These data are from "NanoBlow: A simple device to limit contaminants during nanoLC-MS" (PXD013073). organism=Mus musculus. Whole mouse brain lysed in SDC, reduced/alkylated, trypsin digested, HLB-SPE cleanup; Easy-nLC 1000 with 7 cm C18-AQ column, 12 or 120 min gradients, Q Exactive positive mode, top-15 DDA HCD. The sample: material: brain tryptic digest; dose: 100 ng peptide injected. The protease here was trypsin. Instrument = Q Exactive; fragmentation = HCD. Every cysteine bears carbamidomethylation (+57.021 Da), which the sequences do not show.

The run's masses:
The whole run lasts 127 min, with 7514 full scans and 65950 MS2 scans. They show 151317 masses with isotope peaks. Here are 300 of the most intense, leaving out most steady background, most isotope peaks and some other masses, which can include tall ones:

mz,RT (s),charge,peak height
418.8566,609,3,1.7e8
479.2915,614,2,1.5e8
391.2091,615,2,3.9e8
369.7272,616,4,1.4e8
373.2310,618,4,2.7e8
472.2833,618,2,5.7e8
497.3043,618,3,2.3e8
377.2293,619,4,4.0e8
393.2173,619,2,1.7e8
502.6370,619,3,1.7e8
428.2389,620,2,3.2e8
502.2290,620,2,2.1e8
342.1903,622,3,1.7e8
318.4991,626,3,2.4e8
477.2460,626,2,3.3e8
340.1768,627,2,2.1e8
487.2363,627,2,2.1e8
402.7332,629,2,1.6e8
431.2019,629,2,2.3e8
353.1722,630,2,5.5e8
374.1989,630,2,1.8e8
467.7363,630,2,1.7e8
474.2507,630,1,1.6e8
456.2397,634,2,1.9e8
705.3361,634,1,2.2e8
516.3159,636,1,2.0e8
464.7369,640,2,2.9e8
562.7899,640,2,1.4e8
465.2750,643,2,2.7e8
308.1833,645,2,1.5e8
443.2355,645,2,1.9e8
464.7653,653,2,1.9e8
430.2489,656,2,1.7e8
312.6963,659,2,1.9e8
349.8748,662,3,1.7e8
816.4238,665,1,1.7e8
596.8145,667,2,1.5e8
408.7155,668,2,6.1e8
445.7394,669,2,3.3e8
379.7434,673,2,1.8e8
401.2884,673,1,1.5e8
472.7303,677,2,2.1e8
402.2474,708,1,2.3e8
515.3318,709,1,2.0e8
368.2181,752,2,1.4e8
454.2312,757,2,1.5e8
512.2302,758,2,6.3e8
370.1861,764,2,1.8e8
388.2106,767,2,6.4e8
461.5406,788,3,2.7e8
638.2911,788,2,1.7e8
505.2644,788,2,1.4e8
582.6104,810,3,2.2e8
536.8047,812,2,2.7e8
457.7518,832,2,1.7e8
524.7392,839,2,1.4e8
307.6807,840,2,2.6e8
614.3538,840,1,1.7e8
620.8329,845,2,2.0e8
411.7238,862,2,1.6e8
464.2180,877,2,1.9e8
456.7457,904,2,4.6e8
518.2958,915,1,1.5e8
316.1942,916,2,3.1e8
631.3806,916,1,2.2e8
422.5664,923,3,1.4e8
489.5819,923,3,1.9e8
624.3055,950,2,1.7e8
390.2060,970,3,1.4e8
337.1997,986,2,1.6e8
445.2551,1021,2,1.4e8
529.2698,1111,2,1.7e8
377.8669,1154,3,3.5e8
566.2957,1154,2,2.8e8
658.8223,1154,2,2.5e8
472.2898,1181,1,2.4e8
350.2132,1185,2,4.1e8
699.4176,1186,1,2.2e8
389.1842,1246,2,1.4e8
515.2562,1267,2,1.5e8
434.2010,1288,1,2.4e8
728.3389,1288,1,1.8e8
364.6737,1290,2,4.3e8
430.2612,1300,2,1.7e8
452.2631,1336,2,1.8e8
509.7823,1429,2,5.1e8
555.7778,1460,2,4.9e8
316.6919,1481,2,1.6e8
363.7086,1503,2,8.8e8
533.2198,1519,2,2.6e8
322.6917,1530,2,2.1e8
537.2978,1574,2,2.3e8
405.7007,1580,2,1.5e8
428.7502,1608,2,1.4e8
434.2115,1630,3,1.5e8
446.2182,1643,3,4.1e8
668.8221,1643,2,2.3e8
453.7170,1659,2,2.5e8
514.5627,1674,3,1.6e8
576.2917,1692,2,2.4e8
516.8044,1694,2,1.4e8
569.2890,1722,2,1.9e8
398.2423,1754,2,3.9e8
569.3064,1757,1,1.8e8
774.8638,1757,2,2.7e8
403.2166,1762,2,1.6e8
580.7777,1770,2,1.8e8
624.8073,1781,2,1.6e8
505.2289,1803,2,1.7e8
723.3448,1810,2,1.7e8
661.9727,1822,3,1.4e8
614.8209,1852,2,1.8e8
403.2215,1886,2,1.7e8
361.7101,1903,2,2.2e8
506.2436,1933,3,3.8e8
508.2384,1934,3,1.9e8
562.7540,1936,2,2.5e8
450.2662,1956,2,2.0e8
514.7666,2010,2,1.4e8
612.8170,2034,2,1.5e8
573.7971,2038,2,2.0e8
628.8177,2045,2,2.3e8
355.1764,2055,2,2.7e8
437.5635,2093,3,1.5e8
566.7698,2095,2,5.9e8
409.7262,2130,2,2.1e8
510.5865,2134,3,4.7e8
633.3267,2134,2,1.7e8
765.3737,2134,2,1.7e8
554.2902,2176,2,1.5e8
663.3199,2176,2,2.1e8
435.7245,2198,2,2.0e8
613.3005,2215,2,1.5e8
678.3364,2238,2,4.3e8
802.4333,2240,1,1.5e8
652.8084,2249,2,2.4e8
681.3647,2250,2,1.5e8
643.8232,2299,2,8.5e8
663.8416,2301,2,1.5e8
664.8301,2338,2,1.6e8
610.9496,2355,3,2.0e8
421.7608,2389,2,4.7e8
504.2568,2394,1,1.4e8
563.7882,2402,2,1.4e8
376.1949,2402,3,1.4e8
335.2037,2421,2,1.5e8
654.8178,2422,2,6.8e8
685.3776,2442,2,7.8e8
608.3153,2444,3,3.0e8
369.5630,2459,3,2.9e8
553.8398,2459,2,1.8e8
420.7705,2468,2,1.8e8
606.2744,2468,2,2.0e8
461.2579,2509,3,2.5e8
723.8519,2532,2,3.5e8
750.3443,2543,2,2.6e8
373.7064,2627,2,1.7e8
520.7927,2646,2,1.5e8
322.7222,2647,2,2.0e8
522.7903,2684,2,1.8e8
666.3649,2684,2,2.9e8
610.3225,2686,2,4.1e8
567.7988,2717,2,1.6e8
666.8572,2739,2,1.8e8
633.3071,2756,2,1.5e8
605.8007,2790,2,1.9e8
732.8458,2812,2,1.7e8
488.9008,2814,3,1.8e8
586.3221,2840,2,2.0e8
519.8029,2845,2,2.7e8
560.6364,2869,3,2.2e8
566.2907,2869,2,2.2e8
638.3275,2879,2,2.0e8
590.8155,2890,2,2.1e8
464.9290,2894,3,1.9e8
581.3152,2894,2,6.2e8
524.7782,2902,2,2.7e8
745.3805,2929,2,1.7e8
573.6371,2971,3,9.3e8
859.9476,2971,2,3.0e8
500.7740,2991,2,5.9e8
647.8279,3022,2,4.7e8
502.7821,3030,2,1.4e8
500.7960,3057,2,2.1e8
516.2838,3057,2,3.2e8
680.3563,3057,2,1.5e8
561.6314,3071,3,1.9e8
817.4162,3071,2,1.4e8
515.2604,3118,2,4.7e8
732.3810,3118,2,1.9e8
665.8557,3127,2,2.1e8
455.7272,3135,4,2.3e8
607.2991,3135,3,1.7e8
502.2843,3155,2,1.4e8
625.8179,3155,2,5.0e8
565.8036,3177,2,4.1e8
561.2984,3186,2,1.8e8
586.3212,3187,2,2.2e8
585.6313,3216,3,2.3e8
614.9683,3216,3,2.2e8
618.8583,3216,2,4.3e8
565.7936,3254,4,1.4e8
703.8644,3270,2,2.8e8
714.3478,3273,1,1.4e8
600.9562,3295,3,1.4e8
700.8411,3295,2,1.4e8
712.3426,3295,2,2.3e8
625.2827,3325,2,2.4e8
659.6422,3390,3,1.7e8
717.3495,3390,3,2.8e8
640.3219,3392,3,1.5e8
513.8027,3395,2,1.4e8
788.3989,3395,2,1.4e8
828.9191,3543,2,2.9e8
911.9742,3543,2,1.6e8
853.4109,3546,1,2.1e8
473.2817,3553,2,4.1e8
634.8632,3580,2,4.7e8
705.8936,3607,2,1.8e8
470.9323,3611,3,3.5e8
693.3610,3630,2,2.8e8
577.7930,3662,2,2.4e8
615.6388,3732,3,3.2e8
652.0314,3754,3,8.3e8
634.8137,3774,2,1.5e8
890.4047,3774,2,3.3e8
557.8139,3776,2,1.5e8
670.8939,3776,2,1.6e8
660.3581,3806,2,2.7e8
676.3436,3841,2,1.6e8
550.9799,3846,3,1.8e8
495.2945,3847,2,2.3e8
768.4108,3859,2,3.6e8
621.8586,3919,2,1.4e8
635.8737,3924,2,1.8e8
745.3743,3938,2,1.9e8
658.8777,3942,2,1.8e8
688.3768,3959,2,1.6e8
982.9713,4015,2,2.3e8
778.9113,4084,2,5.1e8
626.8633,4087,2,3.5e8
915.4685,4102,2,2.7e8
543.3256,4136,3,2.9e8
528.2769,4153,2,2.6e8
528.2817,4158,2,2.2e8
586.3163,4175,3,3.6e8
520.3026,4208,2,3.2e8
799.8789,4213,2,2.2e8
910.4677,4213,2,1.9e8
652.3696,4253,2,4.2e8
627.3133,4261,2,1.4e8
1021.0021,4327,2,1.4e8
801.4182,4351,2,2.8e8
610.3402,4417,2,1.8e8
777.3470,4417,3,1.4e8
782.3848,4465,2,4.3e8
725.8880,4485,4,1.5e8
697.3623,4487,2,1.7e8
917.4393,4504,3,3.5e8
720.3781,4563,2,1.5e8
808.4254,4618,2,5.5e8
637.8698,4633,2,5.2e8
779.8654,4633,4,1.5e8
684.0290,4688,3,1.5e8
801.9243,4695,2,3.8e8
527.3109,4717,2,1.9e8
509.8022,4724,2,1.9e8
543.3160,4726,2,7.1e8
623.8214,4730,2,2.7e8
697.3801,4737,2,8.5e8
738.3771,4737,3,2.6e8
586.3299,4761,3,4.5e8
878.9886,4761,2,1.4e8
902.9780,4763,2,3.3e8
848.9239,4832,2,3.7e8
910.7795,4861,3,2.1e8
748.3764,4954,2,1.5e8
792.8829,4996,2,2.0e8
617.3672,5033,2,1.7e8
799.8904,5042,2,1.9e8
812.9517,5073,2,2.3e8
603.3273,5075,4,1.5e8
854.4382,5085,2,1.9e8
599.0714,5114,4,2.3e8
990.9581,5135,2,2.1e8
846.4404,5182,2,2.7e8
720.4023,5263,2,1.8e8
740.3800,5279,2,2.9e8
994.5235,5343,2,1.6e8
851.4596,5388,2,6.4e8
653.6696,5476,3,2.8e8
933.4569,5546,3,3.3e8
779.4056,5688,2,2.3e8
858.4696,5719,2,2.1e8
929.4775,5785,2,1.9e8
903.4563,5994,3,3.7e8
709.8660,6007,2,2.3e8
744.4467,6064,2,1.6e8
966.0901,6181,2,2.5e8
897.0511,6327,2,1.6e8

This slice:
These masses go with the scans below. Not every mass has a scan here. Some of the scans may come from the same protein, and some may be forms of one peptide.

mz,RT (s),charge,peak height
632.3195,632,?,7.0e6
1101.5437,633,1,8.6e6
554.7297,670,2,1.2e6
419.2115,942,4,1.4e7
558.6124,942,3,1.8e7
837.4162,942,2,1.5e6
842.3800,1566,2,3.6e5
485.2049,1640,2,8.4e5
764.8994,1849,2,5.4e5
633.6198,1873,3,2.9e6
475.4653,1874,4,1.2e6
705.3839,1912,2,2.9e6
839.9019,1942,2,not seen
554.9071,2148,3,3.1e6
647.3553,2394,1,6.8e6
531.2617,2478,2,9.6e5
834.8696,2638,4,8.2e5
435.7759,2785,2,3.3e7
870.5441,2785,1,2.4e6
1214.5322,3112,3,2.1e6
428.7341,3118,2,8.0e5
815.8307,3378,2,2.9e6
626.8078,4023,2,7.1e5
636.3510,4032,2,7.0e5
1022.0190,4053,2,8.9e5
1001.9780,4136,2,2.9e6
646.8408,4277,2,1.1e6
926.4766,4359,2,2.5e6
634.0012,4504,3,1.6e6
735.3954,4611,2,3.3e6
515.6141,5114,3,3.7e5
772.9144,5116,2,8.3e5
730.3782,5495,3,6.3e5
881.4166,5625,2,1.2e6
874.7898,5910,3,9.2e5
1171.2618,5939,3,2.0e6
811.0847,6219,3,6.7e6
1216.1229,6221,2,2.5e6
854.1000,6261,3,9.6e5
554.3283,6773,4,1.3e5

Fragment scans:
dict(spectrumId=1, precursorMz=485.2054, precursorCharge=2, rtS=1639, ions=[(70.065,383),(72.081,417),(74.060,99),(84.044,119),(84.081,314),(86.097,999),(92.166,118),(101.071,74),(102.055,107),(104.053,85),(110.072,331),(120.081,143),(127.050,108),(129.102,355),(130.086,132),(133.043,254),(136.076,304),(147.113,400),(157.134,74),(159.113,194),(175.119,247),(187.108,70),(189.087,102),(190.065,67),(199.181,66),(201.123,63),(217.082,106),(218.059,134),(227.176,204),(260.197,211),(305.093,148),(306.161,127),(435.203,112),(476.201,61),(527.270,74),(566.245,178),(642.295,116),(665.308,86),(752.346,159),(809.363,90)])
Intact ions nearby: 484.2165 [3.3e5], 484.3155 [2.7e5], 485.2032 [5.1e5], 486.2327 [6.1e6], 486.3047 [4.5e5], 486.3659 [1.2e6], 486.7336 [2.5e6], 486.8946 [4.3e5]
Putative peptide: CGSVMEMR
Probability correct: 99%
From: Sodium/potassium-transporting ATPase subunit alpha-1 (Atp1a1, Q8VDN2)
Annotation: 72.081: immonium V | 84.044: immonium E-H2O | 102.055: immonium E | 104.053: immonium M | 133.043: a1 | 175.119: y1 | 190.065: a2 | 218.059: b2 | 305.093: b3 | 306.161: y2 | 435.203: y3 | 476.201: precursor-H2O++ | 566.245: y4 | 665.308: y5 | 752.346: y6 | 809.363: y7

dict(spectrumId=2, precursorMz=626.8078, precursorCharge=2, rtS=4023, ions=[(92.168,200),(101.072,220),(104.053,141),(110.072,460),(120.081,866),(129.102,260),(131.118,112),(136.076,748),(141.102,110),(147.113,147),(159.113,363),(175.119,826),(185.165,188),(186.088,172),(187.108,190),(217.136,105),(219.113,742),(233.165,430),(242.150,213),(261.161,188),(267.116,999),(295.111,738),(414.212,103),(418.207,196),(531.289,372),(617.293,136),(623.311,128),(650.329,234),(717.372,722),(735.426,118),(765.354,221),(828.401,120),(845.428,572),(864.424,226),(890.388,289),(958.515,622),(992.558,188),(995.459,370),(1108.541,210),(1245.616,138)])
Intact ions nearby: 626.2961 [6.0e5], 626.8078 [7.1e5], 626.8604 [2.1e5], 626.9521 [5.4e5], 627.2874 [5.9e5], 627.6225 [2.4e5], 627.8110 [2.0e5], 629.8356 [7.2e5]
Putative peptide: YMIQWIQDR
Probability correct: 90%
From: Glycerophosphocholine cholinephosphodiesterase ENPP6 (Enpp6, Q8BGN3)
Annotation: 101.072: immonium Q | 104.053: immonium M | 136.076: immonium Y | 175.119: y1 | 242.150: int IQ | 267.116: a2 | 295.111: b2 | 414.212: y6-H2O++ | 418.207: y3 | 531.289: y4 | 717.372: y5 | 828.401: y6-NH3 | 845.428: y6 | 958.515: y7
Another precursor seems to contribute: VSDNMSHLMVDFAQER (3+, m/z 626.96): 187.108: b2 | 650.329: y5 | 765.354: y6 | 864.424: y7 | 995.459: y8 | 1108.541: y9

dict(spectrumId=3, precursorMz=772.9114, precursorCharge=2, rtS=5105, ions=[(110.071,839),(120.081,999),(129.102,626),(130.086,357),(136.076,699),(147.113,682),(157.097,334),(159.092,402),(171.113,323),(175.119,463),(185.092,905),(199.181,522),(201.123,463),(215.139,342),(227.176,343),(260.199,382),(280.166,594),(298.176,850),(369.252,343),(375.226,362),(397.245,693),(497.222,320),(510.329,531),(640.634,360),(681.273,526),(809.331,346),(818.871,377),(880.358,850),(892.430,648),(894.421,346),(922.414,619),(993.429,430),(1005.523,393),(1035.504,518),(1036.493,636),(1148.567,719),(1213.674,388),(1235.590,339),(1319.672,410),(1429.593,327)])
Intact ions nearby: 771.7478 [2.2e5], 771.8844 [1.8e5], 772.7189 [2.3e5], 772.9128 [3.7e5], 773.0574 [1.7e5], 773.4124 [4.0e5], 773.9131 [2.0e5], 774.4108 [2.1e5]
Putative peptide: PSIVLLLQCDMQK
Probability correct: 99%
From: Hippocalcin-like protein 4 (Hpcal4, Q8BGZ1)
Annotation: 129.102: y1-H2O | 130.086: y1-NH3 | 147.113: y1 | 157.097: a2 | 185.092: b2 | 280.166: b3-H2O | 298.176: b3 | 369.252: a4 | 397.245: b4 | 510.329: b5 | 681.273: y5 | 809.331: y6 | 922.414: y7 | 1035.504: y8

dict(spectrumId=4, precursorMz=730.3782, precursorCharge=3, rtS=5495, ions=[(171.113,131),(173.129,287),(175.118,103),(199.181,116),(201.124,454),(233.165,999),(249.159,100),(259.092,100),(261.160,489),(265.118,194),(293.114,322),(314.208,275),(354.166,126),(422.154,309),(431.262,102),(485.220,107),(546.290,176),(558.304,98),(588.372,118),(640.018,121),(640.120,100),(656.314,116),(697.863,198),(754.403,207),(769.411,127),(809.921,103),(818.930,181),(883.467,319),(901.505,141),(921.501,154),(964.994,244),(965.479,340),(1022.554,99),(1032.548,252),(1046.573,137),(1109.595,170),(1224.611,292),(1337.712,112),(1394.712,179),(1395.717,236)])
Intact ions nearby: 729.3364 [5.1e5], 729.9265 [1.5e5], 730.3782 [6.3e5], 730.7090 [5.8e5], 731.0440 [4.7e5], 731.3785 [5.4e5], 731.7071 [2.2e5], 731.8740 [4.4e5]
Putative peptide: FLYEELGLDSTDAFEALKK
Probability correct: 99%
From: Prolyl endopeptidase-like (Prepl, Q8C167)
Annotation: 171.113: int LG | 233.165: a2 | 259.092: int EE | 261.160: b2 | 265.118: int YE-CO | 293.114: int YE | 422.154: int YEE | 546.290: y10-H2O++ | 588.372: y5 | 697.863: y13++ | 754.403: y14++ | 809.921: y15-H2O++ | 818.930: y15++ | 921.501: y8 | 964.994: y17++ | 965.479: b8 | 1022.554: y9 | 1109.595: y10 | 1224.611: y11 | 1337.712: y12 | 1394.712: y13 | 1395.717: y13 13C

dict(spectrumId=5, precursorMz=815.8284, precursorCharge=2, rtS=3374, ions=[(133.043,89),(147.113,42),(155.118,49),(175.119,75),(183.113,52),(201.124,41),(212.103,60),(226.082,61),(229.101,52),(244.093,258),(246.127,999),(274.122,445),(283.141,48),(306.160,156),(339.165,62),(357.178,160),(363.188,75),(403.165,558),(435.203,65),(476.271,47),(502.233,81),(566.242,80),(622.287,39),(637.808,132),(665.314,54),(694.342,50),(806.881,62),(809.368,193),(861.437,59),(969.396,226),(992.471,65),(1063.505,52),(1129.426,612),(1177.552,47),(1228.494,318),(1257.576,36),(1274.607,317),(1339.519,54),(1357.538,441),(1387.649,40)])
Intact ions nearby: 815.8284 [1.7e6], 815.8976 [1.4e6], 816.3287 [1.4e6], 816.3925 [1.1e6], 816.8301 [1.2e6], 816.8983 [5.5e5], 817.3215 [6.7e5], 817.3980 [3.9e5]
Compared with scan 1, this peptide measures about 661.25 Da heavier. Recurring here: scan 1's y1, y2, y3, y4, y5 and y7.
Putative peptide: CIEVCCGSVMEMR
Probability correct: 99%
From: Sodium/potassium-transporting ATPase subunit alpha-1 (Atp1a1, Q8VDN2)
Annotation: 133.043: a1 | 175.119: y1 | 246.127: a2 | 274.122: b2 | 306.160: y2 | 403.165: b3 | 435.203: y3 | 502.233: b4 | 566.242: y4 | 665.314: y5 | 809.368: y7 | 969.396: y8 | 1129.426: y9 | 1228.494: y10 | 1339.519: y11-H2O | 1357.538: y11
Another precursor seems to contribute: QDLPNAMNAAEITDK (2+, m/z 815.90): 147.113: y1 | 244.093: b2 | 357.178: b3 | 363.188: y3 | 476.271: y4 | 861.437: y8 | 992.471: y9 | 1063.505: y10 | 1177.552: y11 | 1274.607: y12

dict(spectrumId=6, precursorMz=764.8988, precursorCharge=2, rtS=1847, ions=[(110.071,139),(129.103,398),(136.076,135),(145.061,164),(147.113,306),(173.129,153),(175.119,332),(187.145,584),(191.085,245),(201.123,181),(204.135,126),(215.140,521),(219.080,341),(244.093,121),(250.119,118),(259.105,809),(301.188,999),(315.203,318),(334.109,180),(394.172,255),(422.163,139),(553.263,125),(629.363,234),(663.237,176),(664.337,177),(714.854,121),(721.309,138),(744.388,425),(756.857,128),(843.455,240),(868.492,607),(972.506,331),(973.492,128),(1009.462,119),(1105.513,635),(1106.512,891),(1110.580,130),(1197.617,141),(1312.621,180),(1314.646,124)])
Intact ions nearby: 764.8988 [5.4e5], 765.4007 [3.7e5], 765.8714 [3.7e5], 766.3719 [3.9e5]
Putative peptide: TLENVEVN[+0.9840]GEKPAK
Probability correct: 99%
From: Peptidyl-prolyl cis-trans isomerase D (Ppid, Q9CR16)
Annotation: 129.103: y1-H2O | 147.113: y1 | 187.145: a2 | 201.123: y2-NH3 | 215.140: b2 | 315.203: y3 | 629.363: y6 | 744.388: y7 | 843.455: y8 | 972.506: y9 | 1314.646: y12

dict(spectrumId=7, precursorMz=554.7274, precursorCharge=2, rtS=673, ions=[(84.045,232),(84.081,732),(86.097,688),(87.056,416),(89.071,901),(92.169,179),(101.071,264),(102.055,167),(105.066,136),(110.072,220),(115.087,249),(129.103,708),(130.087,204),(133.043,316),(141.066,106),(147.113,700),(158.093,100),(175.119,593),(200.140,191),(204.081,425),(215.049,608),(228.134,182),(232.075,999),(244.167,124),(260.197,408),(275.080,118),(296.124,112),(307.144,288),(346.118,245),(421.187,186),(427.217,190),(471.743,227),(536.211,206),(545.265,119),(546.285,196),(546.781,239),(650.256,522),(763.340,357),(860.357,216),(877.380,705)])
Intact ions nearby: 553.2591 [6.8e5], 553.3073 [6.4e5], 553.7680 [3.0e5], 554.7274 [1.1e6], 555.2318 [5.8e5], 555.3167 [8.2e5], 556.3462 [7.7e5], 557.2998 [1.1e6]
Putative peptide: ACNLNDNCK
Probability correct: 99%
From: GDNF family receptor alpha-2 (Gfra2, O08842)
Annotation: 84.081: immonium K-NH3 | 86.097: immonium L/I | 87.056: immonium N | 129.103: y1-H2O | 130.087: y1-NH3 | 133.043: immonium C(cam) | 147.113: y1 | 200.140: int NL-CO | 204.081: a2 | 228.134: int NL | 232.075: b2 | 275.080: int CN | 307.144: y2 | 346.118: b3 | 421.187: y3 | 536.211: y4 | 650.256: y5 | 763.340: y6 | 860.357: y7-NH3 | 877.380: y7

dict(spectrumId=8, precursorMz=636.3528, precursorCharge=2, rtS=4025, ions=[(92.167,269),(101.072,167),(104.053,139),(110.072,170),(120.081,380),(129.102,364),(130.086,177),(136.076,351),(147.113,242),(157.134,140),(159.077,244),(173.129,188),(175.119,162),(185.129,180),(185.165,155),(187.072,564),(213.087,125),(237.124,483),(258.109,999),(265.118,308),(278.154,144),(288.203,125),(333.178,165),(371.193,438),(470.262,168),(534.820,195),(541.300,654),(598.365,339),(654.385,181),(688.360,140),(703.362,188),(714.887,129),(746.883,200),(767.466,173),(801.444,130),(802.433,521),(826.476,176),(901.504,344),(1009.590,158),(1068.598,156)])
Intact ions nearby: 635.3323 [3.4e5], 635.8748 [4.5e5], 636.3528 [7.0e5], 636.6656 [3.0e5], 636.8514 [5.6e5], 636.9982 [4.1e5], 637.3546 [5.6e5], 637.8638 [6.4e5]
Putative peptide: DAALVVAEAVADK
Probability correct: 99%
From: Ran GTPase-activating protein 1 (Rangap1, P46061)
Annotation: 129.102: y1-H2O | 130.086: y1-NH3 | 147.113: y1 | 159.077: a2 | 187.072: b2 | 258.109: b3 | 333.178: y3 | 371.193: b4 | 470.262: b5 | 703.362: y7 | 802.433: y8 | 901.504: y9 | 1068.598: y11-NH3

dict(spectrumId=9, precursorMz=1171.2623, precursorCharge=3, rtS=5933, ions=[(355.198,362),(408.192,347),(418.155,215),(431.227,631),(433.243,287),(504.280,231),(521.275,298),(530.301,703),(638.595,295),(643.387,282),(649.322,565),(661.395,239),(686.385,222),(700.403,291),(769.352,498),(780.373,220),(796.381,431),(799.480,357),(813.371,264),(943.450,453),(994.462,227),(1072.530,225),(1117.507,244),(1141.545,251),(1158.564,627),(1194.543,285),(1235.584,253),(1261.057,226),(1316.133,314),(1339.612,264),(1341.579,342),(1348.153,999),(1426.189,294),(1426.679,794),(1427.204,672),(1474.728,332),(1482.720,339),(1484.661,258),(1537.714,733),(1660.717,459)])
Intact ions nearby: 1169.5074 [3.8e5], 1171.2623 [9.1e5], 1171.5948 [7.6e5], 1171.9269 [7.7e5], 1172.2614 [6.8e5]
Putative peptide: AYLTVLGVPEKPQISGFSSPVM[+15.9949]EGDLMQLTCK
Probability correct: 90%
From: Cell adhesion molecule 2 (Cadm2, Q8BLQ9)
Annotation: 355.198: int PEK | 408.192: y3 | 431.227: b4-H2O | 521.275: y4 | 530.301: b5-H2O | 643.387: b6-H2O | 649.322: y5 | 661.395: b6 | 700.403: b7-H2O | 769.352: y13++ | 780.373: y6 | 799.480: b8-H2O | 1194.543: y10 | 1339.612: y24-NH3++ | 1341.579: y11 | 1348.153: y24++ | 1426.189: y26++ | 1426.679: y26++ 13C | 1482.720: y27++ | 1537.714: y13

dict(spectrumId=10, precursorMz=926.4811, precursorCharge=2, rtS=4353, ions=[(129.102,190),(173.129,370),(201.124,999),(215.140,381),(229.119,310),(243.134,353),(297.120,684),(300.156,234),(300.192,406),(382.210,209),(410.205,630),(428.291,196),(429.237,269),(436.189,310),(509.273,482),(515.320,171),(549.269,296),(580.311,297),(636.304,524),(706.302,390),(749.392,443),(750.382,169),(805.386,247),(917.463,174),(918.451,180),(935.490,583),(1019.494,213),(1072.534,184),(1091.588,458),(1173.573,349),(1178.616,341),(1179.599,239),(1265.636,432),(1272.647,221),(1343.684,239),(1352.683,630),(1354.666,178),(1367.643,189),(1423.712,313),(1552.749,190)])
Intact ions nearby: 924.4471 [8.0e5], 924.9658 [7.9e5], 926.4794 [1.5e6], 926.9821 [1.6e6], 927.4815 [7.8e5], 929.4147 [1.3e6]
Putative peptide: SLVEASSSGVSVLSLCEK
Probability correct: 99%
From: Proliferation-associated protein 2G4 (Pa2g4, P50580)
Annotation: 129.102: y1-H2O | 173.129: a2 | 201.124: b2 | 229.119: int VE | 300.156: int VEA | 300.192: b3 | 429.237: b4 | 436.189: y3 | 509.273: y9-NH3++ | 549.269: y4 | 636.304: y5 | 749.392: y6 | 917.463: b10 | 918.451: y8-NH3 | 935.490: y8 | 1091.588: y10 | 1178.616: y11 | 1265.636: y12 | 1352.683: y13 | 1423.712: y14 | 1552.749: y15

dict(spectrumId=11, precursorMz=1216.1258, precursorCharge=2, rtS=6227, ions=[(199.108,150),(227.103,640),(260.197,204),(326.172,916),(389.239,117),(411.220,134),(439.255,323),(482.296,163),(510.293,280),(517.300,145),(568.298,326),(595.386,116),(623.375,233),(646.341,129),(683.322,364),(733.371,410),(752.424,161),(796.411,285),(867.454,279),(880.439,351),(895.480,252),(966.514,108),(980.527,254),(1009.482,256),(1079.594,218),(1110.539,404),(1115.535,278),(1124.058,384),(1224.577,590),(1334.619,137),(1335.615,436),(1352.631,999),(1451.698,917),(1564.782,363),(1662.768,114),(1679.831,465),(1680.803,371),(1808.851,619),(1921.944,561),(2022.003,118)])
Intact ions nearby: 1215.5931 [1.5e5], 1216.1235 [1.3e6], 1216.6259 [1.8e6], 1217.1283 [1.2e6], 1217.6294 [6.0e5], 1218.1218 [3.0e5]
Putative peptide: LAPEVLEDLVQNTEFSEQELK
Probability correct: 99%
From: Hippocalcin-like protein 4 (Hpcal4, Q8BGZ1)
Annotation: 199.108: int PE-CO | 227.103: int PE | 260.197: y2 | 326.172: int PEV | 389.239: y3 | 411.220: b4 | 439.255: int PEVL | 482.296: a5 | 510.293: b5 | 517.300: y4 | 568.298: int PEVLE | 595.386: a6 | 623.375: b6 | 646.341: y5 | 683.322: int PEVLED | 733.371: y6 | 752.424: b7 | 867.454: b8 | 880.439: y7 | 980.527: b9 | 1009.482: y8 | 1079.594: b10 | 1110.539: y9 | 1115.535: y19-NH3++ | 1124.058: y19++ | 1224.577: y10 | 1334.619: y11-H2O | 1335.615: y11-NH3 | 1352.631: y11 | 1451.698: y12 | 1564.782: y13 | 1662.768: y14-NH3 | 1679.831: y14 | 1808.851: y15 | 1921.944: y16

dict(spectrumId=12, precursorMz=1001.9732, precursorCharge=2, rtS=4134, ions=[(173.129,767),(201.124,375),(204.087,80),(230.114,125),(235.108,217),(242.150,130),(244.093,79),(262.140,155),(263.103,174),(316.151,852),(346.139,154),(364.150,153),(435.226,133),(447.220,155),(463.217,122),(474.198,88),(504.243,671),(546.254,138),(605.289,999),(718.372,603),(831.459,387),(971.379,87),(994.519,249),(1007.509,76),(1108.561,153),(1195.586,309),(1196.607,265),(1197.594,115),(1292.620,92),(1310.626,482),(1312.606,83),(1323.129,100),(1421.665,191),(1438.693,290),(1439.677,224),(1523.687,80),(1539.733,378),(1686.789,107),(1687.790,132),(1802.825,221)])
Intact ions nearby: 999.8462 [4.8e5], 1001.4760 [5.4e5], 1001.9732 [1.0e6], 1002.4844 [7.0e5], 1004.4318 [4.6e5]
Putative peptide: TVDFTQDSNYLLTGGQDK with an M+1 precursor
Probability correct: 85%
From: Serine-threonine kinase receptor-associated protein (Strap, Q9Z1Z2)
Annotation: 173.129: a2 | 201.124: b2 | 230.114: int TQ | 235.108: int DF-CO | 244.093: int QD | 262.140: y2 | 263.103: int DF | 316.151: b3 | 346.139: int DFT-H2O | 364.150: int DFT | 435.226: a4 | 447.220: y4 | 463.217: b4 | 504.243: y5 | 546.254: b5-H2O | 605.289: y6 | 718.372: y7 | 831.459: y8 | 994.519: y9 | 1108.561: y10 | 1195.586: y11 | 1292.620: y12-H2O | 1310.626: y12 | 1421.665: y13-NH3 | 1438.693: y13 | 1539.733: y14 | 1686.789: y15 | 1687.790: y15 13C

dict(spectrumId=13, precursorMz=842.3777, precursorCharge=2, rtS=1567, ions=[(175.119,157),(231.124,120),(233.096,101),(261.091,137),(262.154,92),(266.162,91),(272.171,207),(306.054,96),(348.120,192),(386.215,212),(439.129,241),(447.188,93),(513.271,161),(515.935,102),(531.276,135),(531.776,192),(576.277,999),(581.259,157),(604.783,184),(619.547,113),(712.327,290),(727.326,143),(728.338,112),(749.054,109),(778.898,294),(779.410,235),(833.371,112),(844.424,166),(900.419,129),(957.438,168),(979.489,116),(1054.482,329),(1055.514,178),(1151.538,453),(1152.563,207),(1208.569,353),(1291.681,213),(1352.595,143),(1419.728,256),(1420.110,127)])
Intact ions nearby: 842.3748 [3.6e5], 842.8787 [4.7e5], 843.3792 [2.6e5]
Putative peptide: MEAGSGPPGGPGSESPNR
Probability correct: 99%
From: IQ motif and SEC7 domain-containing protein 2 (Iqsec2, Q5DU25)
Annotation: 175.119: y1 | 233.096: a2 | 261.091: b2 | 386.215: y3 | 576.277: y12++ | 604.783: y13++ | 712.327: y16++ | 728.338: y7-H2O | 833.371: precursor-H2O++ | 900.419: y9 | 957.438: y10 | 1054.482: y11 | 1151.538: y12 | 1208.569: y13 | 1352.595: y15

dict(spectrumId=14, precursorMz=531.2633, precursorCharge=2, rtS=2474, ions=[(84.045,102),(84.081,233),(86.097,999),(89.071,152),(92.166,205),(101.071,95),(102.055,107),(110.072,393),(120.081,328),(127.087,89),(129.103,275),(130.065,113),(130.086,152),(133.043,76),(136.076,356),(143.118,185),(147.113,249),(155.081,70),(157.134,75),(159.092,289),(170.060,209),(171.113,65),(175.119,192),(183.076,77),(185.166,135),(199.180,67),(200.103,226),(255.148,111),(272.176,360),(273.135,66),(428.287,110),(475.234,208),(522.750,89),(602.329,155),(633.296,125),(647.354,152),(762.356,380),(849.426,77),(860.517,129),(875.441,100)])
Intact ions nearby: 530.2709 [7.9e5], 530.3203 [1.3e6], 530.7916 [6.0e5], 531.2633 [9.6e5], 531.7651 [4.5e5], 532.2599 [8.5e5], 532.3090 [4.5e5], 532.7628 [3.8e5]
Putative peptide: WLCAEVQR
Probability correct: 99%
From: Threonine--tRNA ligase 2, cytoplasmic (Tars3, Q8BLY2)
Annotation: 84.045: immonium E-H2O | 86.097: immonium L/I | 101.071: immonium Q | 102.055: immonium E | 133.043: immonium C(cam) | 159.092: immonium W | 175.119: y1 | 272.176: a2 | 522.750: precursor-NH3++ | 602.329: y5 | 762.356: y6 | 875.441: y7

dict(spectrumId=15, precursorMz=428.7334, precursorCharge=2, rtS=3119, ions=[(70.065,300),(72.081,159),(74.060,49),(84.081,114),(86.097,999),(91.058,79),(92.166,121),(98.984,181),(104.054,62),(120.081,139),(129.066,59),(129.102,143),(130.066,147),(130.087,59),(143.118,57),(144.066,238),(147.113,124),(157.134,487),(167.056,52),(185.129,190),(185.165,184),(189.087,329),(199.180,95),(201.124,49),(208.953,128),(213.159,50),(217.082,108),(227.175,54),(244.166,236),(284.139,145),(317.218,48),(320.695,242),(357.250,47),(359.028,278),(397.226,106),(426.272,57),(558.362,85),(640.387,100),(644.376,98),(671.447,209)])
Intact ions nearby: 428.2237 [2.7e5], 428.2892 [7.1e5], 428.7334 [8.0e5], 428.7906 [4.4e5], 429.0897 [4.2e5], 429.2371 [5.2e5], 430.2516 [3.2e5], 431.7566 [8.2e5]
Putative peptide: DTPWLPK
Probability correct: 95%
From: Protein-arginine deiminase type-2 (Padi2, Q08642)
Annotation: 70.065: immonium P | 74.060: immonium T | 84.081: immonium K-NH3 | 86.097: immonium L/I | 129.102: y1-H2O | 130.087: y1-NH3 | 147.113: y1 | 189.087: a2 | 217.082: b2 | 244.166: y2 | 320.695: y5++ | 357.250: y3 | 397.226: int PWL | 640.387: y5

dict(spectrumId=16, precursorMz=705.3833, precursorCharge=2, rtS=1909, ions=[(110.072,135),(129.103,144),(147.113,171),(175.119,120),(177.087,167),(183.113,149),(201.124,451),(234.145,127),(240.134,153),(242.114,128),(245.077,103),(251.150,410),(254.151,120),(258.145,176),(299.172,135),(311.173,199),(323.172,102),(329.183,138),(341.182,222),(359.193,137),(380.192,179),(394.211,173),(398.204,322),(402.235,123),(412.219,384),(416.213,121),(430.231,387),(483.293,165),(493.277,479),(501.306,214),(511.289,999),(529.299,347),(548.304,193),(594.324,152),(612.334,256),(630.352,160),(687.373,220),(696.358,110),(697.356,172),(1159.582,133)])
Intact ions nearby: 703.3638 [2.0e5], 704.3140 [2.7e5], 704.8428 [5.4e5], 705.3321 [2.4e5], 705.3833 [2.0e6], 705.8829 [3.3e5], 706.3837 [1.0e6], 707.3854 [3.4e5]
Putative peptide: LHTLEEVNNNVK
Probability correct: 90%
From: ADP-ribosylation factor-binding protein GGA3 (Gga3, Q8BMI3)
Annotation: 110.072: immonium H | 129.103: y1-H2O | 147.113: y1 | 251.150: b2 | 594.324: b5 | 687.373: y6 | 696.358: precursor-H2O++ | 1159.582: y10

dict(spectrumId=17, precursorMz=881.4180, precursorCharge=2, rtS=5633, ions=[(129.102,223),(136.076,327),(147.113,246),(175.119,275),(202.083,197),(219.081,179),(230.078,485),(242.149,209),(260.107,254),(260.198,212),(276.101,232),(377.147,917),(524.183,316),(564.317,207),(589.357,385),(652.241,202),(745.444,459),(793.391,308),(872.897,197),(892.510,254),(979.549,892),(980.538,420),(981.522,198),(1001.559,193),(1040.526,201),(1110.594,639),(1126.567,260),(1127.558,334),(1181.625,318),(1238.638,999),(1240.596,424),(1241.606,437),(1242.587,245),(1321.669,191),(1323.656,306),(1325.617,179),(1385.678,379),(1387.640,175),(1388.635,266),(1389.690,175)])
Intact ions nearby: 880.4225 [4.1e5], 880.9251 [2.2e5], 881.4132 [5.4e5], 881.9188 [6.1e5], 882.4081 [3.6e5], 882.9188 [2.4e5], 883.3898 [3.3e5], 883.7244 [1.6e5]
Putative peptide: NDFM[+15.9949]GAMSFGVSELLK
Probability correct: 99%
From: Protein kinase C gamma type (Prkcg, P63318)
Annotation: 129.102: y1-H2O | 147.113: y1 | 202.083: a2 | 219.081: int MS | 230.078: b2 | 260.107: int GAM | 260.198: y2 | 276.101: int M[+15.9949]GA | 377.147: b3 | 524.183: b4 | 589.357: y5 | 652.241: b6 | 745.444: y7 | 872.897: precursor-NH3++ | 892.510: y8 | 979.549: y9 | 1110.594: y10 | 1181.625: y11 | 1238.638: y12 | 1385.678: y13

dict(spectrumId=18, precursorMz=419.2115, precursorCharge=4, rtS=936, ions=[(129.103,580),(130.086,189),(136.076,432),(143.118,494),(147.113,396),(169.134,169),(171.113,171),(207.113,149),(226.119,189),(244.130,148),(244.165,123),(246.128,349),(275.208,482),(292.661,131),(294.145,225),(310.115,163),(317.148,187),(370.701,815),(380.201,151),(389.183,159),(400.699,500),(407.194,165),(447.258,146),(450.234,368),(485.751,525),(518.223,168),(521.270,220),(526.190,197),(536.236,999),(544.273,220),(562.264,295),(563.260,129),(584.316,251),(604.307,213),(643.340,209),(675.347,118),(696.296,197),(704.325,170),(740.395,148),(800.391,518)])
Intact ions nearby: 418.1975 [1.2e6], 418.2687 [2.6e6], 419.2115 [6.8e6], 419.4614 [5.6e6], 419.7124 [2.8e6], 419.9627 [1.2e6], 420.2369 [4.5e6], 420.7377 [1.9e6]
Putative peptide: DKYEPAAVSEHGDKK
Probability correct: 99%
From: Sodium/potassium-transporting ATPase subunit alpha-1 (Atp1a1, Q8VDN2)
Annotation: 129.103: y1-H2O | 130.086: y1-NH3 | 136.076: immonium Y | 143.118: int AV-CO | 147.113: y1 | 171.113: int AV | 226.119: b2-H2O | 244.130: b2 | 275.208: y2 | 292.661: y5++ | 310.115: int HGD | 317.148: b5++ | 380.201: y11+++ | 389.183: b3-H2O | 400.699: y7++ | 407.194: b3 | 447.258: y4 | 450.234: y8++ | 485.751: y9++ | 518.223: b4-H2O | 521.270: y10++ | 536.236: b4 | 584.316: y5 | 704.325: b6 | 800.391: y7

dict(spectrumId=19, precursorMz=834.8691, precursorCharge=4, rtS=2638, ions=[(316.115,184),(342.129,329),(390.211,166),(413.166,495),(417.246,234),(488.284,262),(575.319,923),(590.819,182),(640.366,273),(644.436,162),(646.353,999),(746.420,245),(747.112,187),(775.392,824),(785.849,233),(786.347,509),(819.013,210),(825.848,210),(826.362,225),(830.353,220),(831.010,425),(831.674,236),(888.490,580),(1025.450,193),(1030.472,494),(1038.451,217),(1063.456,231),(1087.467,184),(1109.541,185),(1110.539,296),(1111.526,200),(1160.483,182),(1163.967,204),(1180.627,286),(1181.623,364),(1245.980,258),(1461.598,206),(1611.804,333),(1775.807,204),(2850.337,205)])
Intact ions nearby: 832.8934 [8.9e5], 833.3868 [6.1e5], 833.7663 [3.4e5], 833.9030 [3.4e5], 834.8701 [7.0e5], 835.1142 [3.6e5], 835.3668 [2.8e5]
Putative peptide: TAMSTPHVAEPAEN[+0.9840]EHDEQDENGAEASAELR
Probability correct: 30%
Lower-ranked matches: TAMSTPHVAEPAENEHDEQDENGAEASAELR with an M+1 precursor (prob. 25%); TAMSTPHVAEPAENEHDEQ[+0.9840]DENGAEASAELR (prob. 15%); TAMSTPHVAEPAENEHDEQDEN[+0.9840]GAEASAELR (prob. 15%)
From: Moesin (Msn, P26041), if the peptide is right
Annotation (first sequence): 316.115: int AEN[+0.9840] | 413.166: int PAEN[+0.9840] | 417.246: y3 | 488.284: y4 | 575.319: y5 | 646.353: y6 | 775.392: y7 | 830.353: precursor-H2O++++ | 831.010: b23+++ | 1038.451: b19++ | 1160.483: b21++ | 1245.980: b23++

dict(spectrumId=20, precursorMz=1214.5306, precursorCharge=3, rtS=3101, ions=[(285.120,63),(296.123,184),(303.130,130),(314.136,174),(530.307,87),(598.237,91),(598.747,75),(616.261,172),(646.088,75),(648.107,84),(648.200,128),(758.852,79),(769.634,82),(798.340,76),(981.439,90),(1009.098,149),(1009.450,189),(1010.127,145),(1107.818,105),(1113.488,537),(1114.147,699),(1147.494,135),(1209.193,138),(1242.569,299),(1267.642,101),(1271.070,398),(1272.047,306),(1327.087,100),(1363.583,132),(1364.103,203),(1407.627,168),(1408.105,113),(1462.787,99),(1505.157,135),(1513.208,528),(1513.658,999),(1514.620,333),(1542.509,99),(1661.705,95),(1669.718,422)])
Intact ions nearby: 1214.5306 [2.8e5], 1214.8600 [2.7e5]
Putative peptide: NSTPSEPDSGQ[+0.9840]GPPAEEEEGEEEAAKEEAEAQGVR
Probability correct: 55%
From: Hepatoma-derived growth factor (Hdgf, P51859), if the peptide is right
Annotation: 285.120: b3-H2O | 296.123: int PSE-H2O | 303.130: b3 | 314.136: int PSE | 530.307: y5 | 616.261: b6 | 1147.494: y33+++ | 1242.569: y23++ | 1271.070: y24++ | 1327.087: y25-NH3++ | 1364.103: y26++ | 1407.627: y27++ | 1505.157: y29-NH3++ | 1513.658: y29++ | 1661.705: y32-NH3++

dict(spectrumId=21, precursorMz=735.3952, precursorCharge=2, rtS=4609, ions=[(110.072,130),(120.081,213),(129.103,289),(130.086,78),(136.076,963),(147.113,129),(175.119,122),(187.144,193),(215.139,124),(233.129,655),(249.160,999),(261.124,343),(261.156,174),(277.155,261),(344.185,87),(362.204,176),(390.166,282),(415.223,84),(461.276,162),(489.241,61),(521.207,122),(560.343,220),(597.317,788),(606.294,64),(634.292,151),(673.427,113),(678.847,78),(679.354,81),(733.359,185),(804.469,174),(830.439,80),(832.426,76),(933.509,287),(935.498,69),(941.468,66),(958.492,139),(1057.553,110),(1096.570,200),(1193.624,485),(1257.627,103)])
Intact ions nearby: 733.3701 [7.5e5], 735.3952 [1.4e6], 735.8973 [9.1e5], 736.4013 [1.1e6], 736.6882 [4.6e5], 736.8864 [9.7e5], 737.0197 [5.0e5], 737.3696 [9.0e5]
Putative peptide: IYPYEMLVVTNK
Probability correct: 99%
From: Dematin (Dmtn, Q9WV69)
Annotation: 129.103: y1-H2O | 130.086: y1-NH3 | 136.076: immonium Y | 147.113: y1 | 233.129: int YP-CO | 249.160: a2 | 261.124: int YP | 261.156: y2 | 277.155: b2 | 362.204: y3 | 390.166: int PYE | 461.276: y4 | 521.207: int PYEM | 560.343: y5 | 597.317: y10++ | 634.292: int PYEML | 673.427: y6 | 678.847: y11++ | 679.354: y11++ 13C | 733.359: int PYEMLV | 804.469: y7 | 933.509: y8 | 1096.570: y9 | 1193.624: y10

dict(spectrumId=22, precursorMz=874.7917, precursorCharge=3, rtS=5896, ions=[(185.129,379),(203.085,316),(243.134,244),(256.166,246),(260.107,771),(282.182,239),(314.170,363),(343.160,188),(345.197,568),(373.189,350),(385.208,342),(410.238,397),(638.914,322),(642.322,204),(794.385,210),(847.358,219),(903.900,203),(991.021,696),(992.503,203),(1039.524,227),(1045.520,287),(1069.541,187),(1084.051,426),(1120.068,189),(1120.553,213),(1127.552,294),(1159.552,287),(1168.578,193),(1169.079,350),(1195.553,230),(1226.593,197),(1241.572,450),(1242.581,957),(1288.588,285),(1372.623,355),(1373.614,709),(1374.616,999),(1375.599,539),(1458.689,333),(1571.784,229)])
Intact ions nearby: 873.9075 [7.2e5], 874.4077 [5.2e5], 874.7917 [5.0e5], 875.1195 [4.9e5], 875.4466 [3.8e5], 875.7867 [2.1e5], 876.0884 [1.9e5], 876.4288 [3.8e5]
Putative peptide: AALEAWPALQIAVENGFGGVHSQEK
Probability correct: 90%
From: Pre-rRNA-processing protein TSR2 homolog (Tsr2, Q8C8T8)
Annotation: 256.166: b3 | 282.182: int PAL | 314.170: int ALE | 343.160: int VEN | 385.208: b4 | 410.238: int PALQ | 642.322: b6 | 991.021: y19++ | 1045.520: y10 | 1084.051: y20++ | 1159.552: y11 | 1288.588: y12 | 1458.689: y14 | 1571.784: y15

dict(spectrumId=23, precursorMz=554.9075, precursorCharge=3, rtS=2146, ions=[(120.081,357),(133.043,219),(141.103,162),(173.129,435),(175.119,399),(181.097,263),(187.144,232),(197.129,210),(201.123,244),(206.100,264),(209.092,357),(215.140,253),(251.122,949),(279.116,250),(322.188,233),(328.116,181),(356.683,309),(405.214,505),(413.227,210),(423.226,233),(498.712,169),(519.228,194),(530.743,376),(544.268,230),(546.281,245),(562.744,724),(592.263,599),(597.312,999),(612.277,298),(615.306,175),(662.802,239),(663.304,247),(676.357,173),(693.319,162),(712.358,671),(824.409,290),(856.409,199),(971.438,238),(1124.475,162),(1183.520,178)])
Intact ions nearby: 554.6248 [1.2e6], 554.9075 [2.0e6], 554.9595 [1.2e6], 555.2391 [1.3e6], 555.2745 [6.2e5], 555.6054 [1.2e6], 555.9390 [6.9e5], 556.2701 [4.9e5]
Putative peptide: MFSNPDN[+0.9840]GSPAMTHR
Probability correct: 99%
From: Electrogenic sodium bicarbonate cotransporter 1 (Slc4a4, O88343)
Annotation: 120.081: immonium F | 175.119: y1 | 251.122: a2 | 279.116: b2 | 328.116: int PDN[+0.9840] | 356.683: y6++ | 413.227: y3 | 544.268: y4 | 592.263: y11++ | 615.306: y5 | 712.358: y6 | 856.409: y8 | 971.438: y9 | 1183.520: y11

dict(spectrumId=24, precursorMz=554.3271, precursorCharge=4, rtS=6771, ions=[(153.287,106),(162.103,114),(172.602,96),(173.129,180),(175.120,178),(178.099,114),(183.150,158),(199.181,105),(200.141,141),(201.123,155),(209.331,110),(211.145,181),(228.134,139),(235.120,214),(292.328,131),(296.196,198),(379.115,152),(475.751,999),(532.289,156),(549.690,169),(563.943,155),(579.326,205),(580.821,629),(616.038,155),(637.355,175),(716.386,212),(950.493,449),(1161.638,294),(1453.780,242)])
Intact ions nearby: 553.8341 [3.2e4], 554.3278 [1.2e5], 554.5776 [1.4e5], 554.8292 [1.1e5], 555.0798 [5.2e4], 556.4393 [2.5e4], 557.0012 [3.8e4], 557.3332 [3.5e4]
Putative peptide: SSINILLSLLPLPHHFGTVR
Probability correct: 90%
From: Ral GTPase-activating protein subunit beta (Ralgapb, Q8BQZ4)
Annotation: 173.129: int SI-CO | 175.120: y1 | 183.150: int LP-CO | 200.141: int IN-CO | 201.123: int SI | 211.145: int LP | 228.134: int IN | 235.120: int PH | 475.751: y8++ | 532.289: y9++ | 579.326: y5 | 580.821: y10++ | 637.355: y11++ | 716.386: y6 | 950.493: y8

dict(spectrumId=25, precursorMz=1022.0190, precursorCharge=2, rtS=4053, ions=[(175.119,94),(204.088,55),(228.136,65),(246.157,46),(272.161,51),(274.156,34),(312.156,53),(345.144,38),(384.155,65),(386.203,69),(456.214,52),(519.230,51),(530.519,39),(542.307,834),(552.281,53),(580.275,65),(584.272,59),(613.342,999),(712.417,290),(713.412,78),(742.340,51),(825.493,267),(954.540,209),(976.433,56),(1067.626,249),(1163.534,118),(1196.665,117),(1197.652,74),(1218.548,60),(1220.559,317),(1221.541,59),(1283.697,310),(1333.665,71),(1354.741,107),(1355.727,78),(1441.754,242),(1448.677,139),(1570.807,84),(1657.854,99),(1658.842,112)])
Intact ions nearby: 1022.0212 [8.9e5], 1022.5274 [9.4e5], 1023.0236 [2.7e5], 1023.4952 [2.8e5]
Putative peptide: SALNSESASELELVAPAQAR
Probability correct: 99%
From: PEX5-related protein (Pex5l, Q8C437)
Annotation: 175.119: y1 | 228.136: int LN | 246.157: y2 | 272.161: b3 | 386.203: b4 | 456.214: b5-NH3 | 542.307: y5 | 584.272: b6-H2O | 613.342: y6 | 712.417: y7 | 742.340: b8-H2O | 825.493: y8 | 954.540: y9 | 976.433: b10 | 1067.626: y10 | 1196.665: y11 | 1218.548: b12 | 1283.697: y12 | 1354.741: y13 | 1441.754: y14 | 1570.807: y15 | 1657.854: y16

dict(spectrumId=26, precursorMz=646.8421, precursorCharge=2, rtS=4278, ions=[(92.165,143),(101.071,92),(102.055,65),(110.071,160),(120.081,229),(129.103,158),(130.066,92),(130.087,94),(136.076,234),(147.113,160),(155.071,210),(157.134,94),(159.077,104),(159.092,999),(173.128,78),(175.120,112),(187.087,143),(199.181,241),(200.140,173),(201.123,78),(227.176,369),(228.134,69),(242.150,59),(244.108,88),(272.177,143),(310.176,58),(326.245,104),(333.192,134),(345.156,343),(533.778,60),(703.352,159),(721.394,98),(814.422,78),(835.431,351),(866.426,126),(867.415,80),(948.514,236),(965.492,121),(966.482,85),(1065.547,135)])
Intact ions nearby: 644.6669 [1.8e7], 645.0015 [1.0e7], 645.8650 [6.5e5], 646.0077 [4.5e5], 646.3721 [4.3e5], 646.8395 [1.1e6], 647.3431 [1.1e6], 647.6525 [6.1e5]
Putative peptide: TGWINTSSIWK
Probability correct: 99%
From: Isoleucine--tRNA ligase, mitochondrial (Iars2, Q8BIJ6)
Annotation: 129.103: y1-H2O | 130.087: y1-NH3 | 147.113: y1 | 159.077: b2 | 159.092: immonium W | 333.192: y2 | 345.156: b3 | 721.394: y6 | 835.431: y7 | 948.514: y8

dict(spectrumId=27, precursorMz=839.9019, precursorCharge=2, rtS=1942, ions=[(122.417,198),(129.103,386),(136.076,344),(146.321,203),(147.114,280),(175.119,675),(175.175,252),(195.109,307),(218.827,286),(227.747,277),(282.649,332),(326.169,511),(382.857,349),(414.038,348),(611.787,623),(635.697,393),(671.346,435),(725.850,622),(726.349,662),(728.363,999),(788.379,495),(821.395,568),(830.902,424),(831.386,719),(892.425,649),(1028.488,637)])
Putative peptide: IDVEGHHYGPSSPQR
Probability correct: 99%
From: Glycerophosphocholine cholinephosphodiesterase ENPP6 (Enpp6, Q8BGN3)
Annotation: 136.076: immonium Y | 175.119: y1 | 611.787: y11++ | 671.346: y6 | 725.850: y13++ | 726.349: y13++ 13C | 728.363: y7 | 788.379: b7 | 830.902: precursor-H2O++ | 831.386: precursor-NH3++ | 1028.488: y9

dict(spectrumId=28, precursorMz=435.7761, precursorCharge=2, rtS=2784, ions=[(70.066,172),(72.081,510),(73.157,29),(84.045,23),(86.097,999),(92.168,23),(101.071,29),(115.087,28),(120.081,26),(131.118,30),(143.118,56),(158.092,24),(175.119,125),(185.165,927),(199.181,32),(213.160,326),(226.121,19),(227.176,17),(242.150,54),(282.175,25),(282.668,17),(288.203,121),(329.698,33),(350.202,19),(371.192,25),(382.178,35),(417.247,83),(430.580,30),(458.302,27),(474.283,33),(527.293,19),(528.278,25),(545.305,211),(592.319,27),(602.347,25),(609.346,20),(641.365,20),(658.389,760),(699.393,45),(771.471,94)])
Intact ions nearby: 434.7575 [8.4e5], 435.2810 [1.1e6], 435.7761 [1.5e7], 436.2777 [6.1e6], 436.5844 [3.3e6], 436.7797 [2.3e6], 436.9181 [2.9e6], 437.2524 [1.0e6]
Putative peptide: VILQELR
Probability correct: 99%
From: Ubiquitin-conjugating enzyme E2 variant 1 (Ube2v1, Q9CZY3) (or a close relative)
Annotation: 72.081: immonium V | 84.045: immonium E-H2O | 86.097: immonium L/I | 101.071: immonium Q | 158.092: y1-NH3 | 175.119: y1 | 185.165: a2 | 199.181: int IL-CO | 213.160: b2 | 227.176: int IL | 242.150: int LQ | 288.203: y2 | 329.698: y5++ | 371.192: int LQE | 417.247: y3 | 527.293: y4-H2O | 528.278: y4-NH3 | 545.305: y4 | 641.365: y5-NH3 | 658.389: y5 | 771.471: y6

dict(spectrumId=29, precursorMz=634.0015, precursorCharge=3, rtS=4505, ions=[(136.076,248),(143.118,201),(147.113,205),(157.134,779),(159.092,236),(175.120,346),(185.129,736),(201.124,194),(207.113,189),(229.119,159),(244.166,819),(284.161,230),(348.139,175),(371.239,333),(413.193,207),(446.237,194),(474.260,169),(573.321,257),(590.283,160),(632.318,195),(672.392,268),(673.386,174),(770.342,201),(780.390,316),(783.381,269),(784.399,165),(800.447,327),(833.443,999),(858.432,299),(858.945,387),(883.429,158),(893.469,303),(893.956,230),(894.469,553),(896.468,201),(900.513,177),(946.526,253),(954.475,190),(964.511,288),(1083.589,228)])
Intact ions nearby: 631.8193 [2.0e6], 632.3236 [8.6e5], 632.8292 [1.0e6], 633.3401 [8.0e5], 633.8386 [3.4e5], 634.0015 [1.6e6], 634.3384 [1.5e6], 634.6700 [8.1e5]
Putative peptide: LAEEVFQHIPYVTEPK
Probability correct: 99%
From: Isoleucine--tRNA ligase, mitochondrial (Iars2, Q8BIJ6)
Annotation: 136.076: immonium Y | 147.113: y1 | 157.134: a2 | 185.129: b2 | 201.124: int VT | 229.119: y4-NH3++ | 244.166: y2 | 413.193: int FQH | 474.260: y4 | 573.321: y5 | 590.283: int PYVTE | 833.443: y7 | 858.432: y14++ | 893.956: y15++ | 946.526: y8 | 954.475: b8 | 1083.589: y9

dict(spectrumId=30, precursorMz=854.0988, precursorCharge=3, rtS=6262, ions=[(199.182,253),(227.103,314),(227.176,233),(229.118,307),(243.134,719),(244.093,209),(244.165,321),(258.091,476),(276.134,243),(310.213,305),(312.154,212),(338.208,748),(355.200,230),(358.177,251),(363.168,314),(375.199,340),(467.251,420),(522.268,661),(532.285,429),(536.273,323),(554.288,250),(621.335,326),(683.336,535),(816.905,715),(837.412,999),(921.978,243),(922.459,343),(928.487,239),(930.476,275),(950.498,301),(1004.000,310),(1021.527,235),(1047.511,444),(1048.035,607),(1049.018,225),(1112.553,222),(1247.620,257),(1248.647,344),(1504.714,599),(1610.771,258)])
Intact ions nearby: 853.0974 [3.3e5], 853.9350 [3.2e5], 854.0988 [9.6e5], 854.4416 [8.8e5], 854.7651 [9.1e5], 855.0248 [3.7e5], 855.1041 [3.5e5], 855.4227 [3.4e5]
Putative peptide: [-17.0265]-QLLESFQVKPCPEAISEVFNNK
Probability correct: 99%
From: CD9 antigen (Cd9, P40240)
Annotation: 199.182: int LL-CO | 227.103: int PE | 227.176: int LL | 229.118: int EV | 243.134: int LE | 258.091: int PC | 276.134: int FQ | 310.213: a3 | 338.208: b3 | 358.177: y3-NH3 | 363.168: int SFQ | 375.199: y3 | 467.251: b4 | 522.268: y4 | 536.273: b5-H2O | 554.288: b5 | 621.335: y5 | 683.336: b6-H2O | 816.905: y14++ | 837.412: y7 | 928.487: b8 | 930.476: y16++ | 950.498: y8 | 1004.000: y17++ | 1021.527: y9 | 1047.511: y18++ | 1247.620: y11 | 1504.714: y13 | 1610.771: b14

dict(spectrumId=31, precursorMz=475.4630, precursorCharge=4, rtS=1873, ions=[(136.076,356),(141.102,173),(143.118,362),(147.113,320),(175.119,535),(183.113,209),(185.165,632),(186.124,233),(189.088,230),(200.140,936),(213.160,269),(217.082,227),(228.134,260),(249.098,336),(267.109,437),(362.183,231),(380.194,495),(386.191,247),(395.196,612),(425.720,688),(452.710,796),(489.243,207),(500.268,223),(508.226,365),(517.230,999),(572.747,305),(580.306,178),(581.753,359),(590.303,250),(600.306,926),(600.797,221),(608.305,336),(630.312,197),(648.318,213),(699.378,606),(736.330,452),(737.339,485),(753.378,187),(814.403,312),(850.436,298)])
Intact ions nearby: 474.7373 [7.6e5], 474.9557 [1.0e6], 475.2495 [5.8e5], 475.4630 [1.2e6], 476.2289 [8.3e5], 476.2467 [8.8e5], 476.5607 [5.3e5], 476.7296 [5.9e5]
Putative peptide: EHLLDEEEDEEEARR
Probability correct: 99%
From: WD repeat-containing protein 7 (Wdr7, Q920I9)
Annotation: 175.119: y1 | 249.098: b2-H2O | 267.109: b2 | 362.183: b3-H2O | 380.194: b3 | 386.191: y6-H2O++ | 395.196: y6++ | 452.710: y7++ | 508.226: y8-H2O++ | 517.230: y8++ | 572.747: y9-H2O++ | 580.306: a5 | 581.753: y9++ | 608.305: b5

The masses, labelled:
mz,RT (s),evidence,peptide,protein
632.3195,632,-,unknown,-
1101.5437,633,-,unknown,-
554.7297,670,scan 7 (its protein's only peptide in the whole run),ACNLNDNCK,Gfra2 (rests on one peptide)
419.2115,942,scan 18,DKYEPAAVSEHGDKK,Atp1a1
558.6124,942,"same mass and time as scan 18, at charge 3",DKYEPAAVSEHGDKK,Atp1a1
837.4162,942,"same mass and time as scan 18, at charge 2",DKYEPAAVSEHGDKK,Atp1a1
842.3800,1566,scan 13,MEAGSGPPGGPGSESPNR,Iqsec2
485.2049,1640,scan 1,CGSVMEMR,Atp1a1
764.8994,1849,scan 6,TLENVEVN[+0.9840]GEKPAK,Ppid
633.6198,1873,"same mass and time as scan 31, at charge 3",EHLLDEEEDEEEARR,Wdr7
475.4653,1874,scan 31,EHLLDEEEDEEEARR,Wdr7
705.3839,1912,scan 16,LHTLEEVNNNVK,Gga3
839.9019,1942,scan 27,IDVEGHHYGPSSPQR,Enpp6
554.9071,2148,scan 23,MFSNPDN[+0.9840]GSPAMTHR,Slc4a4
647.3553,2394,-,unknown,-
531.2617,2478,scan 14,WLCAEVQR,Tars3
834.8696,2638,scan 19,TAMSTPHVAEPAEN[+0.9840]EHDEQDENGAEASAELR (only a guess),"Msn, if the peptide is right"
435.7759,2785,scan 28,VILQELR,Ube2v1 (or a close relative)
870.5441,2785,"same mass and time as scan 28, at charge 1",VILQELR,Ube2v1 (or a close relative)
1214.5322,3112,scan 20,NSTPSEPDSGQ[+0.9840]GPPAEEEEGEEEAAKEEAEAQGVR (uncertain),"Hdgf, if the peptide is right"
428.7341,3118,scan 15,DTPWLPK,Padi2
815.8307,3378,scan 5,CIEVCCGSVMEMR,Atp1a1
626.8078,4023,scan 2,YMIQWIQDR,Enpp6
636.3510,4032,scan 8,DAALVVAEAVADK,Rangap1
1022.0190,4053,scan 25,SALNSESASELELVAPAQAR,Pex5l
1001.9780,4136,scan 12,TVDFTQDSNYLLTGGQDK with an M+1 precursor,Strap
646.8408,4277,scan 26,TGWINTSSIWK,Iars2
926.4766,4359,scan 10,SLVEASSSGVSVLSLCEK,Pa2g4
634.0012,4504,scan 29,LAEEVFQHIPYVTEPK,Iars2
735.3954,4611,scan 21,IYPYEMLVVTNK,Dmtn
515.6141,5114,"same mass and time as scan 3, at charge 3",PSIVLLLQCDMQK,Hpcal4
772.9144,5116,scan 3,PSIVLLLQCDMQK,Hpcal4
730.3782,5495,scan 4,FLYEELGLDSTDAFEALKK,Prepl
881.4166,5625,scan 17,NDFM[+15.9949]GAMSFGVSELLK,Prkcg
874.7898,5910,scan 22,AALEAWPALQIAVENGFGGVHSQEK,Tsr2
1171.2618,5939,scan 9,AYLTVLGVPEKPQISGFSSPVM[+15.9949]EGDLMQLTCK,Cadm2
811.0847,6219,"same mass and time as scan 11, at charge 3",LAPEVLEDLVQNTEFSEQELK,Hpcal4
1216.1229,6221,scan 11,LAPEVLEDLVQNTEFSEQELK,Hpcal4
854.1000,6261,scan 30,[-17.0265]-QLLESFQVKPCPEAISEVFNNK,Cd9
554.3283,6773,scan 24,SSINILLSLLPLPHHFGTVR,Ralgapb

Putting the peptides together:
- Scans 1, 5 and 18: 3 peptides of Sodium/potassium-transporting ATPase subunit alpha-1 (Atp1a1, Q8VDN2). These scans cover residues 8-22 and 459-471 of its 1023 residues.
- Scans 2 and 27: 2 peptides of Glycerophosphocholine cholinephosphodiesterase ENPP6 (Enpp6, Q8BGN3). These scans cover residues 192-206 and 219-227 of its 440 residues.
- Scans 3 and 11: 2 peptides of Hippocalcin-like protein 4 (Hpcal4, Q8BGZ1). These scans cover residues 8-28 and 179-191 of its 191 residues.
- Scans 26 and 29: 2 peptides of Isoleucine--tRNA ligase, mitochondrial (Iars2, Q8BIJ6). These scans cover residues 841-856 and 861-871 of its 1012 residues.